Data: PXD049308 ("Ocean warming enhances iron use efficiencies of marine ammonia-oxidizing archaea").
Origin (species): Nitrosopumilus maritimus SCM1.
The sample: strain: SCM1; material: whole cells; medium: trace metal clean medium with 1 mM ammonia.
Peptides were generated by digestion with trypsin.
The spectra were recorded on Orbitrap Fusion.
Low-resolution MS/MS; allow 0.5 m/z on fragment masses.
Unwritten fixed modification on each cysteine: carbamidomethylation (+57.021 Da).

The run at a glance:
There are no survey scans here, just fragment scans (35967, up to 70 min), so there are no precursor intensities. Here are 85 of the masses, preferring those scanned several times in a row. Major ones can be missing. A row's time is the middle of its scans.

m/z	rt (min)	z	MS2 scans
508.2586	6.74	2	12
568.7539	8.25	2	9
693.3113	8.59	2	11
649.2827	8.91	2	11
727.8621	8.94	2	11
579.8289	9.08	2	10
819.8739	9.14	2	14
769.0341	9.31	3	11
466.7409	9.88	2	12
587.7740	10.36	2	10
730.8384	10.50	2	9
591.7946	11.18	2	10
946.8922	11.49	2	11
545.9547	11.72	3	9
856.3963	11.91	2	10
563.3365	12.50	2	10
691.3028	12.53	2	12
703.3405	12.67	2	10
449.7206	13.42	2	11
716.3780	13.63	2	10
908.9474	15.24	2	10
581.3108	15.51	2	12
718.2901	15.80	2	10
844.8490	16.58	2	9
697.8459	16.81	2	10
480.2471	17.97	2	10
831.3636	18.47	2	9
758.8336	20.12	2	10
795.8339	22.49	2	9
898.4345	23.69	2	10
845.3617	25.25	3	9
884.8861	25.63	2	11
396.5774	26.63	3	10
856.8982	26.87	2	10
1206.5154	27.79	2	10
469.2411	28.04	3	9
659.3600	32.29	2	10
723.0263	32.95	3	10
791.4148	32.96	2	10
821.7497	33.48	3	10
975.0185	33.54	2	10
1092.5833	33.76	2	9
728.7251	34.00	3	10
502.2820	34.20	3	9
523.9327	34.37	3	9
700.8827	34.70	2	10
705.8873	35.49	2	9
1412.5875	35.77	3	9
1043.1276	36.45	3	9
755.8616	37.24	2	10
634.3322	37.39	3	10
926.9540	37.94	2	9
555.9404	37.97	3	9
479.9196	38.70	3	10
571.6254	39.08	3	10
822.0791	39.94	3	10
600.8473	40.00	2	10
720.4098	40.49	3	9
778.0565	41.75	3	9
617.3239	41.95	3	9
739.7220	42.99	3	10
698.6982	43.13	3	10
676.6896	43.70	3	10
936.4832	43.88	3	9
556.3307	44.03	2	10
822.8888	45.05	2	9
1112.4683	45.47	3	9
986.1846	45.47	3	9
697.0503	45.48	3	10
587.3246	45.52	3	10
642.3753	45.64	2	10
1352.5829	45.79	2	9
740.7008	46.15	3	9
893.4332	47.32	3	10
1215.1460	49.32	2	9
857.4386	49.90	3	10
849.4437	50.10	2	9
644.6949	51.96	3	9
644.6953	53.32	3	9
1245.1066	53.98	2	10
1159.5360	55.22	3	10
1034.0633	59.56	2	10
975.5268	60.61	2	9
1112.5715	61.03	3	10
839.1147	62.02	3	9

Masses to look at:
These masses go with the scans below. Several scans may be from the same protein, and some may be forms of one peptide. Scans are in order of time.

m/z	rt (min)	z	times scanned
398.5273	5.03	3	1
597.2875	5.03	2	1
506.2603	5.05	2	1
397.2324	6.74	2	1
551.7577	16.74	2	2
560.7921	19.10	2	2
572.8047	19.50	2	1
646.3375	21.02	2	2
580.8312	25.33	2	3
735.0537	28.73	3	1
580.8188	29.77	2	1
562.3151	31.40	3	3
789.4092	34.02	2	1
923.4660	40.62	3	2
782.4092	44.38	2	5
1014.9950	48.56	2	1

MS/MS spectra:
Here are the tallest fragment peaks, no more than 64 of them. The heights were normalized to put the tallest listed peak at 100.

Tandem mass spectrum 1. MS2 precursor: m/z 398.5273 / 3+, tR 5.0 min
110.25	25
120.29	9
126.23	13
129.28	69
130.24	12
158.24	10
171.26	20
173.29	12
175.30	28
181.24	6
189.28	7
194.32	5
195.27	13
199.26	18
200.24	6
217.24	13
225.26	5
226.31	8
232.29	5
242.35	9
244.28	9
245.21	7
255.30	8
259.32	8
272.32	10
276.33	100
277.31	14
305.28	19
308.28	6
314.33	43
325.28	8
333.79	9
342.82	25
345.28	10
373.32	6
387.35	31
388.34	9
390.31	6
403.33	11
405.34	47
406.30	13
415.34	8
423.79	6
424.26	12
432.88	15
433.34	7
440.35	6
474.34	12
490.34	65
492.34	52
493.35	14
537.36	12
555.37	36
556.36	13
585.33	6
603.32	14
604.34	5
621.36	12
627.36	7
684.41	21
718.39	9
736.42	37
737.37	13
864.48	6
ID: ESLKDESETR
Conf.: very high, 99%
Runners-up: none in contention
Protein: histidine kinase (Nmar_1349, A9A2K6)
Labelled peaks:
175.30 y1
276.33 y2
405.34 y3
492.34 y4
621.36 y5
736.42 y6
864.48 y7
432.88 y7^2
217.24 b2
158.24 y1-NH3
387.35 y3-H2O
474.34 y4-H2O
718.39 y6-H2O
423.79 y7-H2O^2
199.26 b2-H2O
440.35 b4-H2O
555.37 b5-H2O
684.41 b6-H2O
342.82 b6-H2O^2
189.28 a2
406.30 y3 iso1
493.35 y4 iso1
556.36 b5-H2O iso1
737.37 y6 iso1

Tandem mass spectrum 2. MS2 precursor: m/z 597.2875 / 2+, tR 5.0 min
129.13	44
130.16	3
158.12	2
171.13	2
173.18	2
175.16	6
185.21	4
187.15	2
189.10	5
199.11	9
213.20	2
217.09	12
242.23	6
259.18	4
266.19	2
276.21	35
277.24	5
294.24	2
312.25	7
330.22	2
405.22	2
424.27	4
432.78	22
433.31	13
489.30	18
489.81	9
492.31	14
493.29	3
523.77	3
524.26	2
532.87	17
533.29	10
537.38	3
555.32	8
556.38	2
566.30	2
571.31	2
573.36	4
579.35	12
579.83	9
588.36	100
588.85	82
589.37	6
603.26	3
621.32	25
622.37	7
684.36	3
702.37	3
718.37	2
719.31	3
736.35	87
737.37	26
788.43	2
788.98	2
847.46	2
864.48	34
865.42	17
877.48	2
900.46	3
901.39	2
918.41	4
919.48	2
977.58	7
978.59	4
The same neutral mass as scan 1, at another charge and at about the same time. The peaks in common include scan 1's y1, y2, y3, y4, y5, y6, y7 and y7^2.
ID: ESLKDESETR
Conf.: very high, 99%
Runners-up: none in contention
Protein: histidine kinase (Nmar_1349, A9A2K6)
Labelled peaks:
175.16 y1
276.21 y2
405.22 y3
492.31 y4
621.32 y5
736.35 y6
864.48 y7
432.78 y7^2
977.58 y8
489.30 y8^2
532.87 y9^2
217.09 b2
330.22 b3
573.36 b5
702.37 b6
918.41 b8
158.12 y1-NH3
259.18 y2-NH3
603.26 y5-H2O
718.37 y6-H2O
719.31 y6-NH3
199.11 b2-H2O
312.25 b3-H2O
555.32 b5-H2O
684.36 b6-H2O
900.46 b8-H2O
189.10 a2
588.36 p-H2O^2
493.29 y4 iso1
622.37 y5 iso1
737.37 y6 iso1
865.42 y7 iso1
919.48 b8 iso1
978.59 y8 iso1

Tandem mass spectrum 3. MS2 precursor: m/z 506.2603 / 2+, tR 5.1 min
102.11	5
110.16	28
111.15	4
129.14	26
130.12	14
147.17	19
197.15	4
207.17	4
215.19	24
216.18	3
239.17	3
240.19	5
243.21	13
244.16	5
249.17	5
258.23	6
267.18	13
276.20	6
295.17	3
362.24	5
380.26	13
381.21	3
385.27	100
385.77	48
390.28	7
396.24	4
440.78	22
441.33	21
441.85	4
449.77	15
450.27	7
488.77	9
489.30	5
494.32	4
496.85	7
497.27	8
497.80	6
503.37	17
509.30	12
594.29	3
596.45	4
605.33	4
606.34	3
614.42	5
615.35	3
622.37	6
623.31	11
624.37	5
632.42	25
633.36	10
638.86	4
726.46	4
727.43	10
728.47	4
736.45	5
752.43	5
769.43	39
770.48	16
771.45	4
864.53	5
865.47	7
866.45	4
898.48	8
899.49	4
ID: LEHELNEK
Conf.: very high, 99%
Runners-up: none in contention
Protein: histidine kinase (Nmar_1349, A9A2K6)
Labelled peaks:
147.17 y1
276.20 y2
390.28 y3
503.37 y4
632.42 y5
769.43 y6
385.27 y6^2
898.48 y7
449.77 y7^2
243.21 b2
380.26 b3
509.30 b4
622.37 b5
736.45 b6
865.47 b7
129.14 y1-H2O
258.23 y2-H2O
614.42 y5-H2O
752.43 y6-NH3
440.78 y7-H2O^2
362.24 b3-H2O
215.19 a2
497.27 p-H2O^2
110.16 imm H
381.21 b3 iso1
633.36 y5 iso1
770.48 y6 iso1
866.45 b7 iso1
899.49 y7 iso1

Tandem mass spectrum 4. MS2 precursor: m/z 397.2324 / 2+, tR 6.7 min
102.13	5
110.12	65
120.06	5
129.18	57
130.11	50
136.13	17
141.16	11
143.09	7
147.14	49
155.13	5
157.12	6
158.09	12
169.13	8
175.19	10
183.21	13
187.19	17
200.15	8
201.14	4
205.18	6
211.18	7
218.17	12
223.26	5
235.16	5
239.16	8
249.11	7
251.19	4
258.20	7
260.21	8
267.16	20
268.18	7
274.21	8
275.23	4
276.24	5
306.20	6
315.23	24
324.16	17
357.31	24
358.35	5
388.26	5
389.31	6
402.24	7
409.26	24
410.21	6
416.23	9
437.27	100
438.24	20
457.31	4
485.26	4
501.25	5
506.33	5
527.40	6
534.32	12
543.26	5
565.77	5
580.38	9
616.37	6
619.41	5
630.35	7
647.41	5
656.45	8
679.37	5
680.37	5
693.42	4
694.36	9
ID: HEGIPIK
Conf.: very high, 99%
Runners-up: none in contention
Protein: histidine kinase (Nmar_1349, A9A2K6)
Labelled peaks:
147.14 y1
260.21 y2
357.31 y3
527.40 y5
656.45 y6
267.16 b2
324.16 b3
437.27 b4
534.32 b5
647.41 b6
129.18 y1-H2O
249.11 b2-H2O
306.20 b3-H2O
239.16 a2
409.26 a4
506.33 a5
619.41 a6
358.35 y3 iso1
438.24 b4 iso1

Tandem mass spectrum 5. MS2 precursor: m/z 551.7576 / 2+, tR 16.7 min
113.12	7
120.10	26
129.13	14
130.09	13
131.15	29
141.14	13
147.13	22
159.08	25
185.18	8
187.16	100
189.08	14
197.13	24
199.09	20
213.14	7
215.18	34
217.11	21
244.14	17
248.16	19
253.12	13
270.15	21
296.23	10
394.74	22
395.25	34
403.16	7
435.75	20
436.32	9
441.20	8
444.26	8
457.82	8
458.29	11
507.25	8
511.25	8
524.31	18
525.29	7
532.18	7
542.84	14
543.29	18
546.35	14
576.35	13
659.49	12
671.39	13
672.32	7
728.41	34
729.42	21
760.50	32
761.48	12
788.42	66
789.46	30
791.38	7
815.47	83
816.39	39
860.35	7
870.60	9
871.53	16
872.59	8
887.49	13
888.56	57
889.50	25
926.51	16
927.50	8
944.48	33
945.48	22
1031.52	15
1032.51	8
ID: ASESGFEFTK
Conf.: very high, 99%
Runners-up: none in contention
Protein: histidine kinase (Nmar_1349, A9A2K6)
Labelled peaks:
147.13 y1
248.16 y2
395.25 y3
524.31 y4
671.39 y5
728.41 y6
815.47 y7
944.48 y8
1031.52 y9
159.08 b2
129.13 y1-H2O
141.14 b2-H2O
270.15 b3-H2O
131.15 a2
542.84 p-H2O^2
120.10 imm F
525.29 y4 iso1
672.32 y5 iso1
816.39 y7 iso1
945.48 y8 iso1
1032.51 y9 iso1

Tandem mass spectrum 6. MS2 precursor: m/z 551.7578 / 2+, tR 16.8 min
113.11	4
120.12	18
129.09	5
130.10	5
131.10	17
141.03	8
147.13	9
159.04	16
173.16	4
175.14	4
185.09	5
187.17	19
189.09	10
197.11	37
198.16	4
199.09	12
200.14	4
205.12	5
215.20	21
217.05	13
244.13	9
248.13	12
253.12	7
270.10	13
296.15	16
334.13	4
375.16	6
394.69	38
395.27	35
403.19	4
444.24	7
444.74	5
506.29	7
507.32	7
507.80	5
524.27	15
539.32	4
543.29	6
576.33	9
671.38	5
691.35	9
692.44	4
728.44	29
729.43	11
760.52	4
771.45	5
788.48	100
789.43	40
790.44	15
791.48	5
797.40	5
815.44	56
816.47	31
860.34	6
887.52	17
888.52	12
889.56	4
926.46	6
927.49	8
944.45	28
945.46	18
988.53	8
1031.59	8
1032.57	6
The same precursor as scan 5 and at about the same time. The peaks in common include that scan's y2, y3, y4, y5, y6, y7, y8 and y9.
ID: ASESGFEFTK
Conf.: very high, 99%
Runners-up: none in contention
Protein: histidine kinase (Nmar_1349, A9A2K6)
Labelled peaks:
147.13 y1
248.13 y2
395.27 y3
524.27 y4
671.38 y5
728.44 y6
815.44 y7
944.45 y8
1031.59 y9
159.04 b2
375.16 b4
129.09 y1-H2O
506.29 y4-H2O
797.40 y7-H2O
926.46 y8-H2O
927.49 y8-NH3
141.03 b2-H2O
270.10 b3-H2O
131.10 a2
120.12 imm F
729.43 y6 iso1
816.47 y7 iso1
945.46 y8 iso1
1032.57 y9 iso1

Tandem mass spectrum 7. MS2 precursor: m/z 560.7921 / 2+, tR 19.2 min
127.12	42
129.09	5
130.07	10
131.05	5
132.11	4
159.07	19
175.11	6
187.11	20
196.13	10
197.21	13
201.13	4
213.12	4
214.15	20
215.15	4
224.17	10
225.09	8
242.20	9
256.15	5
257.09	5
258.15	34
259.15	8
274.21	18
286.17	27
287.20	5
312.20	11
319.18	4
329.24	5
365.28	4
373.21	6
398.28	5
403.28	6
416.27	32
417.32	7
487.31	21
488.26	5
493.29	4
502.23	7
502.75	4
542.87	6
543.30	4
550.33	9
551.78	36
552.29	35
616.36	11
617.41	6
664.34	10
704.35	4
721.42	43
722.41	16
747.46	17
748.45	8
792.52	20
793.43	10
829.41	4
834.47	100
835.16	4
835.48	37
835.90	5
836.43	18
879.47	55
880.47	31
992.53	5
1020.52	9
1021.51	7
ID: QLSAGNFEVR
Conf.: very high, 99%
Runners-up: none in contention
Protein: histidine kinase (Nmar_1349, A9A2K6)
Labelled peaks:
175.11 y1
274.21 y2
403.28 y3
550.33 y4
664.34 y5
721.42 y6
792.52 y7
879.47 y8
992.53 y9
242.20 b2
329.24 b3
256.15 y2-H2O
704.35 y6-NH3
224.17 b2-H2O
312.20 b3-NH3
829.41 b8-H2O
214.15 a2
543.30 a6
551.78 p-H2O^2
722.41 y6 iso1
793.43 y7 iso1
880.47 y8 iso1

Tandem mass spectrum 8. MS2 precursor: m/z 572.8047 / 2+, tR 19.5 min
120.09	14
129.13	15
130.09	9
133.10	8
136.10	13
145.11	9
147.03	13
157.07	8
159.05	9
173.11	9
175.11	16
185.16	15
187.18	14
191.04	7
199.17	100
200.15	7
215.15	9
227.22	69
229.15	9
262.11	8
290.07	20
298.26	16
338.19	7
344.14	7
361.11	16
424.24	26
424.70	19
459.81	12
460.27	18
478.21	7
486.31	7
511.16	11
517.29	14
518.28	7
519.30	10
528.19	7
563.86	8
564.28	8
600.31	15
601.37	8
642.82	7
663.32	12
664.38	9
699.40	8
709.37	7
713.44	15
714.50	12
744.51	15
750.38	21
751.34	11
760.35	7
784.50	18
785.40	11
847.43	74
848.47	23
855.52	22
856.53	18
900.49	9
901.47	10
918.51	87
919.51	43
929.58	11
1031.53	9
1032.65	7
ID: IIAPSWNTDK
Conf.: very high, 99%
Runners-up: none in contention
Protein: Uncharacterized protein (Nmar_0350, A9A462)
Labelled peaks:
147.03 y1
262.11 y2
663.32 y5
750.38 y6
847.43 y7
424.24 y7^2
918.51 y8
459.81 y8^2
1031.53 y9
227.22 b2
298.26 b3
129.13 y1-H2O
900.49 y8-H2O
901.47 y8-NH3
199.17 a2
855.52 a8
563.86 p-H2O^2
159.05 imm W
751.34 y6 iso1
848.47 y7 iso1
919.51 y8 iso1
1032.65 y9 iso1

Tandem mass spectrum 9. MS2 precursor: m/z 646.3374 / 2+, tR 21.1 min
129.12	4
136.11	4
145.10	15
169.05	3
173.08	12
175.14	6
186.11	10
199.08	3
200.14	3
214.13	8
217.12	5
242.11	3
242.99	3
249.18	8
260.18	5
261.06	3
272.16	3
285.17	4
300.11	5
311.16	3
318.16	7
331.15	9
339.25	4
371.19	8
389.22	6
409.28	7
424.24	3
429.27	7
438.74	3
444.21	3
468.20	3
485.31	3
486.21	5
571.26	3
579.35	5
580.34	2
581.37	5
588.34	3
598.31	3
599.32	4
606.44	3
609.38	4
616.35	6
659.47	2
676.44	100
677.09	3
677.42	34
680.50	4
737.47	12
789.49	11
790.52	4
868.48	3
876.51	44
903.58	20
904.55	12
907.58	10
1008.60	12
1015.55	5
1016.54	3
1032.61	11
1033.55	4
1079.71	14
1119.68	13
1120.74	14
ID: TASENLPGLAYR
Conf.: very high, 99%
Runners-up: none in contention
Protein: histidine kinase (Nmar_1349, A9A2K6)
Labelled peaks:
175.14 y1
409.28 y3
579.35 y5
676.44 y6
789.49 y7
903.58 y8
1032.61 y9
1119.68 y10
173.08 b2
260.18 b3
389.22 b4
616.35 b6
659.47 y6-NH3
1015.55 y9-NH3
242.11 b3-H2O
371.19 b4-H2O
485.31 b5-H2O
486.21 b5-NH3
598.31 b6-H2O
599.32 b6-NH3
145.10 a2
588.34 a6
136.11 imm Y
580.34 y5 iso1
790.52 y7 iso1
904.55 y8 iso1
1016.54 y9-NH3 iso1
1033.55 y9 iso1

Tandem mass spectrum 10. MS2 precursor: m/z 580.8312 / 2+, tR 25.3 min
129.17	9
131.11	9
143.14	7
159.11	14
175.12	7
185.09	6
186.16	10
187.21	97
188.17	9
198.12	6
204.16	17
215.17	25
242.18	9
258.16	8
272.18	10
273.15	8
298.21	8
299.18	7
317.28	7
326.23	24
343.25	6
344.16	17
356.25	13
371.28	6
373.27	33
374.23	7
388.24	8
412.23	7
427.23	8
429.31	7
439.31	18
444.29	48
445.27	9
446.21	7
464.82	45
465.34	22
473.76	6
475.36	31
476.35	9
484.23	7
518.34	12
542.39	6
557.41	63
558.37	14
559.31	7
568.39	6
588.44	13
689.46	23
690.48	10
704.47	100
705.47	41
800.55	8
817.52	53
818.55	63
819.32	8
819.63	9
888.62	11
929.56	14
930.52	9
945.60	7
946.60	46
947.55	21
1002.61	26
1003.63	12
ID: TLQETISAIGK
Conf.: very high, 99%
Runners-up: none in contention
Protein: histidine kinase (Nmar_1349, A9A2K6)
Labelled peaks:
204.16 y2
317.28 y3
388.24 y4
475.36 y5
588.44 y6
689.46 y7
818.55 y8
946.60 y9
473.76 y9^2
215.17 b2
343.25 b3
129.17 y1-H2O
186.16 y2-H2O
371.28 y4-NH3
800.55 y8-H2O
326.23 b3-NH3
187.21 a2
444.29 a4
929.56 y9-NH3 or a9
476.35 y5 iso1
690.48 y7 iso1
947.55 y9 iso1

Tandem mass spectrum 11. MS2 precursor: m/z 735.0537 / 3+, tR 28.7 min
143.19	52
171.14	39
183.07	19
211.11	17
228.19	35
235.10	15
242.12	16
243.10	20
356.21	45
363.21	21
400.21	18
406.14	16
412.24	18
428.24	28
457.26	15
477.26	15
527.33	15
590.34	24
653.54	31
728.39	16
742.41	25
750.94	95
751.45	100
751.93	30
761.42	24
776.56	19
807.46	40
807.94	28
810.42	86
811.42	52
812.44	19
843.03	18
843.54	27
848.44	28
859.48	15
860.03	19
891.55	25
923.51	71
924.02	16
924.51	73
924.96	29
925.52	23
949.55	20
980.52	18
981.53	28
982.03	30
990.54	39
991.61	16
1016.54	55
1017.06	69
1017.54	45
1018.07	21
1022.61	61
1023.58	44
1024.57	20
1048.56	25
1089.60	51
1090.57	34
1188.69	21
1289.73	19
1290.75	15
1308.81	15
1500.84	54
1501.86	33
ID: INQYALPNTVVVDHSIYEK
Conf.: very high, 99%
Runners-up: none in contention
Protein: histidine kinase (Nmar_1349, A9A2K6)
Labelled peaks:
776.56 y6
891.55 y7
990.54 y8
1089.60 y9
1188.69 y10
1289.73 y11
1500.84 y13
750.94 y13^2
807.46 y14^2
843.03 y15^2
924.51 y16^2
228.19 b2
356.21 b3
590.34 b5
211.11 b2-NH3
991.61 y8 iso1
1090.57 y9 iso1
1290.75 y11 iso1
1501.86 y13 iso1

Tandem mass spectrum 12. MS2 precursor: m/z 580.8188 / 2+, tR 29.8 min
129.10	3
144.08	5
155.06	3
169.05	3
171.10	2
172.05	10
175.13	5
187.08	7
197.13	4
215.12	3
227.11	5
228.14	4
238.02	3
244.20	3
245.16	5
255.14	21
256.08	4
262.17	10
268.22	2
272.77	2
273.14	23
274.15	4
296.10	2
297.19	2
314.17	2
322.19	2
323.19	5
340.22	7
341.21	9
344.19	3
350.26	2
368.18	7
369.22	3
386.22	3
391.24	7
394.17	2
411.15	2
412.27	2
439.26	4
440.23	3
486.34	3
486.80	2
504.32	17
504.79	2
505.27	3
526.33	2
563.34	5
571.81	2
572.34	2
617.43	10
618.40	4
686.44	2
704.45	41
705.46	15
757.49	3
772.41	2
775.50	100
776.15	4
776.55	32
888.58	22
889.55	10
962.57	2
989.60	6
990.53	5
ID: GNTIASIIESR
Conf.: very high, 99%
Runners-up: none in contention
Protein: histidine kinase (Nmar_1349, A9A2K6)
Labelled peaks:
175.13 y1
262.17 y2
391.24 y3
504.32 y4
617.43 y5
704.45 y6
775.50 y7
888.58 y8
989.60 y9
172.05 b2
273.14 b3
386.22 b4
244.20 y2-H2O
686.44 y6-H2O
757.49 y7-H2O
155.06 b2-NH3
255.14 b3-H2O
368.18 b4-H2O
439.26 b5-H2O
526.33 b6-H2O
144.08 a2
618.40 y5 iso1
705.46 y6 iso1
889.55 y8 iso1

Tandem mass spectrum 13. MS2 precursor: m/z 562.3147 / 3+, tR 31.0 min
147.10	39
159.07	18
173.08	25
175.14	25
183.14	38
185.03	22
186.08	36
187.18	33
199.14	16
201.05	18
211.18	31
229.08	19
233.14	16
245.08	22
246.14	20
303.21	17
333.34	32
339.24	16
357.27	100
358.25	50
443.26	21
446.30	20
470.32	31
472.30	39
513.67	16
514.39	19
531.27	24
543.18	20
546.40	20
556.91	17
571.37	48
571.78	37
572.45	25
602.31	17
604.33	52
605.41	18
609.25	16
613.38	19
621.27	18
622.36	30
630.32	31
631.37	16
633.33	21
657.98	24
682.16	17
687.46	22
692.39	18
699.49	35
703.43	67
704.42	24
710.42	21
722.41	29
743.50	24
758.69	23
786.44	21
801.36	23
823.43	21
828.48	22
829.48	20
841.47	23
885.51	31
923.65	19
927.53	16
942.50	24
ID: GKPIFSLNEQVDPLK
Conf.: very high, 99%
Runners-up: none in contention
Protein: histidine kinase (Nmar_1349, A9A2K6)
Labelled peaks:
147.10 y1
357.27 y3
472.30 y4
571.37 y5
699.49 y6
828.48 y7
942.50 y8
571.78 y10^2
186.08 b2
630.32 b6
743.50 b7
339.24 y3-H2O
613.38 b6-NH3
631.37 b6 iso1

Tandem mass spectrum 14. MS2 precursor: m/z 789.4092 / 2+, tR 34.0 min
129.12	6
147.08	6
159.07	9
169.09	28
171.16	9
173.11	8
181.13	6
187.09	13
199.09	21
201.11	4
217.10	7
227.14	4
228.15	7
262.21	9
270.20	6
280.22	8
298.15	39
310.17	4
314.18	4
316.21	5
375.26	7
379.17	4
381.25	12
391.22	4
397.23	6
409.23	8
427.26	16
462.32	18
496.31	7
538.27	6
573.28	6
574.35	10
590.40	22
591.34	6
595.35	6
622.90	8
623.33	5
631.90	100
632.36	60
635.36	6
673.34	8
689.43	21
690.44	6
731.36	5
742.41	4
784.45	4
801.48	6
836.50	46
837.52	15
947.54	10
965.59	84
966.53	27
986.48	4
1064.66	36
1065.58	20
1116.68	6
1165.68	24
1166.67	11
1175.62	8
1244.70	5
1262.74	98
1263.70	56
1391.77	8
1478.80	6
ID: VSEPTVEFVQSLDK
Conf.: very high, 99%
Runners-up: none in contention
Protein: histidine kinase (Nmar_1349, A9A2K6)
Labelled peaks:
147.08 y1
262.21 y2
375.26 y3
462.32 y4
590.40 y5
689.43 y6
836.50 y7
965.59 y8
1064.66 y9
1165.68 y10
1262.74 y11
631.90 y11^2
1391.77 y12
1478.80 y13
187.09 b2
316.21 b3
742.41 b7
1116.68 b10
129.12 y1-H2O
573.28 y5-NH3
947.54 y8-H2O
574.35 y10-H2O^2
1244.70 y11-H2O
622.90 y11-H2O^2
169.09 b2-H2O
298.15 b3-H2O
496.31 b5-H2O
595.35 b6-H2O
159.07 a2
1175.62 a11
591.34 y5 iso1
690.44 y6 iso1
837.52 y7 iso1
966.53 y8 iso1
1065.58 y9 iso1
1166.67 y10 iso1
1263.70 y11 iso1

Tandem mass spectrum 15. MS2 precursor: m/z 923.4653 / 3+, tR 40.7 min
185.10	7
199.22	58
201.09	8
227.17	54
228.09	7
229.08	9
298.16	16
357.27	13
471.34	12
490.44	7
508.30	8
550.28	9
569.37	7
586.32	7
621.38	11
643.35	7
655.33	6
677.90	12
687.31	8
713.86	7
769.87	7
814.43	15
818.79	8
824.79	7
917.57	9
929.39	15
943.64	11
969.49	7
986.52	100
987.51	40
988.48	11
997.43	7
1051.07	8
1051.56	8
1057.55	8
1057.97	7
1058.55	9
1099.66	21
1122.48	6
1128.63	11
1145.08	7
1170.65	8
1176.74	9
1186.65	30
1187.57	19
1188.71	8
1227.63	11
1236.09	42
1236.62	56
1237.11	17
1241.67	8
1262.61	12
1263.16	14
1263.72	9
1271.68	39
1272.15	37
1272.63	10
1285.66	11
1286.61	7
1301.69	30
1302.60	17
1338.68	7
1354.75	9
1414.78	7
Against scan 8, the neutral mass is about 1623.78 Da heavier. The peaks in common include that scan's b2 and b3. Shifted by that mass, divided by the ion's charge: that scan's y7^2 to 1236.09 (y22^2 here), y8^2 to 1271.68 (y23^2 here).
ID: IIAPSWNTDKDLIDSIGDNNDNPIK
Conf.: very high, 99%
Runners-up: none in contention
Protein: Uncharacterized protein (Nmar_0350, A9A462)
Labelled peaks:
357.27 y3
471.34 y4
586.32 y5
814.43 y7
929.39 y8
986.52 y9
1099.66 y10
550.28 y10^2
1186.65 y11
1301.69 y12
1414.78 y13
943.64 y17^2
1051.07 y19^2
1236.09 y22^2
1271.68 y23^2
227.17 b2
298.16 b3
1241.67 b11
621.38 b11^2
1354.75 b12
677.90 b12^2
569.37 y5-NH3
1262.61 y23-H2O^2
199.22 a2
917.57 p-H2O^3
987.51 y9 iso1
1302.60 y12 iso1

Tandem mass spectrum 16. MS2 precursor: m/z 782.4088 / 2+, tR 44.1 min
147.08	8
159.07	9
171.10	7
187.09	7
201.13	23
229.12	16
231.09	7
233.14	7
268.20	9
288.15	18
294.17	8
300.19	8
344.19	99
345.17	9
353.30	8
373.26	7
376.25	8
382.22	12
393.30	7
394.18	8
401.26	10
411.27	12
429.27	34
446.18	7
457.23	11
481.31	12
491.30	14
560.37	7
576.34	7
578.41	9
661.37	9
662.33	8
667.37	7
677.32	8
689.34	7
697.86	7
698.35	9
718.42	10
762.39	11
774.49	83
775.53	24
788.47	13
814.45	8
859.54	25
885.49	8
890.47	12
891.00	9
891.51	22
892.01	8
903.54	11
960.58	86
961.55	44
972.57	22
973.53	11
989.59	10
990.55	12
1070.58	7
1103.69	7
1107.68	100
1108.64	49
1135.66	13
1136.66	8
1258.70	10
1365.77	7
ID: LDDIFGEPVNAVFK
Conf.: very high, 99%
Runners-up: none in contention
Protein: histidine kinase (Nmar_1349, A9A2K6)
Labelled peaks:
147.08 y1
294.17 y2
393.30 y3
578.41 y5
677.32 y6
774.49 y7
903.54 y8
960.58 y9
1107.68 y10
229.12 b2
344.19 b3
457.23 b4
661.37 b6
376.25 y3-NH3
560.37 y5-H2O
885.49 y8-H2O
201.13 a2
429.27 a4
576.34 a5
762.39 a7
775.53 y7 iso1
961.55 y9 iso1
1108.64 y10 iso1

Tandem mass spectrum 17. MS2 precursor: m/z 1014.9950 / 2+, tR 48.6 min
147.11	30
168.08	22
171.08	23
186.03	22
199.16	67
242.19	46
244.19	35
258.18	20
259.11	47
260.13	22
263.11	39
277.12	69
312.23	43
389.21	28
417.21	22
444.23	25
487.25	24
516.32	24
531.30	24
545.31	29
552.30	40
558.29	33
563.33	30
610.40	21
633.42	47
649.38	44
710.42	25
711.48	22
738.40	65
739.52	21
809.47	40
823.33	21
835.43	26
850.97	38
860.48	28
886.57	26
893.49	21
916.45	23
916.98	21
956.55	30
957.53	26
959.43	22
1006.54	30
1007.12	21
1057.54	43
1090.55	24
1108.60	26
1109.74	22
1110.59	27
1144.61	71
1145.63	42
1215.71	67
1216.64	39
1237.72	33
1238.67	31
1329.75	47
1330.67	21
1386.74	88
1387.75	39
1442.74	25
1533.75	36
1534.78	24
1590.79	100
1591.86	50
ID: MMISESIFLENTPFNQK
Conf.: high, 90%
Runners-up: none in contention
Protein: histidine kinase (Nmar_1349, A9A2K6)
Labelled peaks:
147.11 y1
389.21 y3
633.42 y5
1090.55 y9
1237.72 y10
263.11 b2
258.18 y2-NH3
959.43 y8-H2O
610.40 y10-H2O^2
710.42 y12-H2O^2
1238.67 y10 iso1

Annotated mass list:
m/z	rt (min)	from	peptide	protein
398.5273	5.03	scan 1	ESLKDESETR	histidine kinase (A9A2K6)
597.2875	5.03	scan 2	ESLKDESETR	histidine kinase (A9A2K6)
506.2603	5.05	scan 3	LEHELNEK	histidine kinase (A9A2K6)
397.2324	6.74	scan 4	HEGIPIK	histidine kinase (A9A2K6)
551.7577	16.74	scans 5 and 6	ASESGFEFTK	histidine kinase (A9A2K6)
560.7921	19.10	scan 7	QLSAGNFEVR	histidine kinase (A9A2K6)
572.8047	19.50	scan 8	IIAPSWNTDK	Uncharacterized protein (A9A462)
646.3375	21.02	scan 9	TASENLPGLAYR	histidine kinase (A9A2K6)
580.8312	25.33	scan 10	TLQETISAIGK	histidine kinase (A9A2K6)
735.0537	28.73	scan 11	INQYALPNTVVVDHSIYEK	histidine kinase (A9A2K6)
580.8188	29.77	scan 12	GNTIASIIESR	histidine kinase (A9A2K6)
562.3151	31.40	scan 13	GKPIFSLNEQVDPLK	histidine kinase (A9A2K6)
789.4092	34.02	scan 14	VSEPTVEFVQSLDK	histidine kinase (A9A2K6)
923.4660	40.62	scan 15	IIAPSWNTDKDLIDSIGDNNDNPIK	Uncharacterized protein (A9A462)
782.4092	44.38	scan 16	LDDIFGEPVNAVFK	histidine kinase (A9A2K6)
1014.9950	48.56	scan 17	MMISESIFLENTPFNQK	histidine kinase (A9A2K6)

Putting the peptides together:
- Scans 1, 2, 3, 4, 5, 6, 7, 9, 10, 11, 12, 13, 14, 16 and 17: 13 peptides of histidine kinase (Nmar_1349, A9A2K6). These scans cover residues 44-64, 130-144, 152-165, 219-235, 333-342, 364-374, 436-442, 475-494 and 512-554 of its 574 residues.
- Scans 8 and 15: 2 peptides of Uncharacterized protein (Nmar_0350, A9A462). These scans cover residues 46-70 of its 392 residues.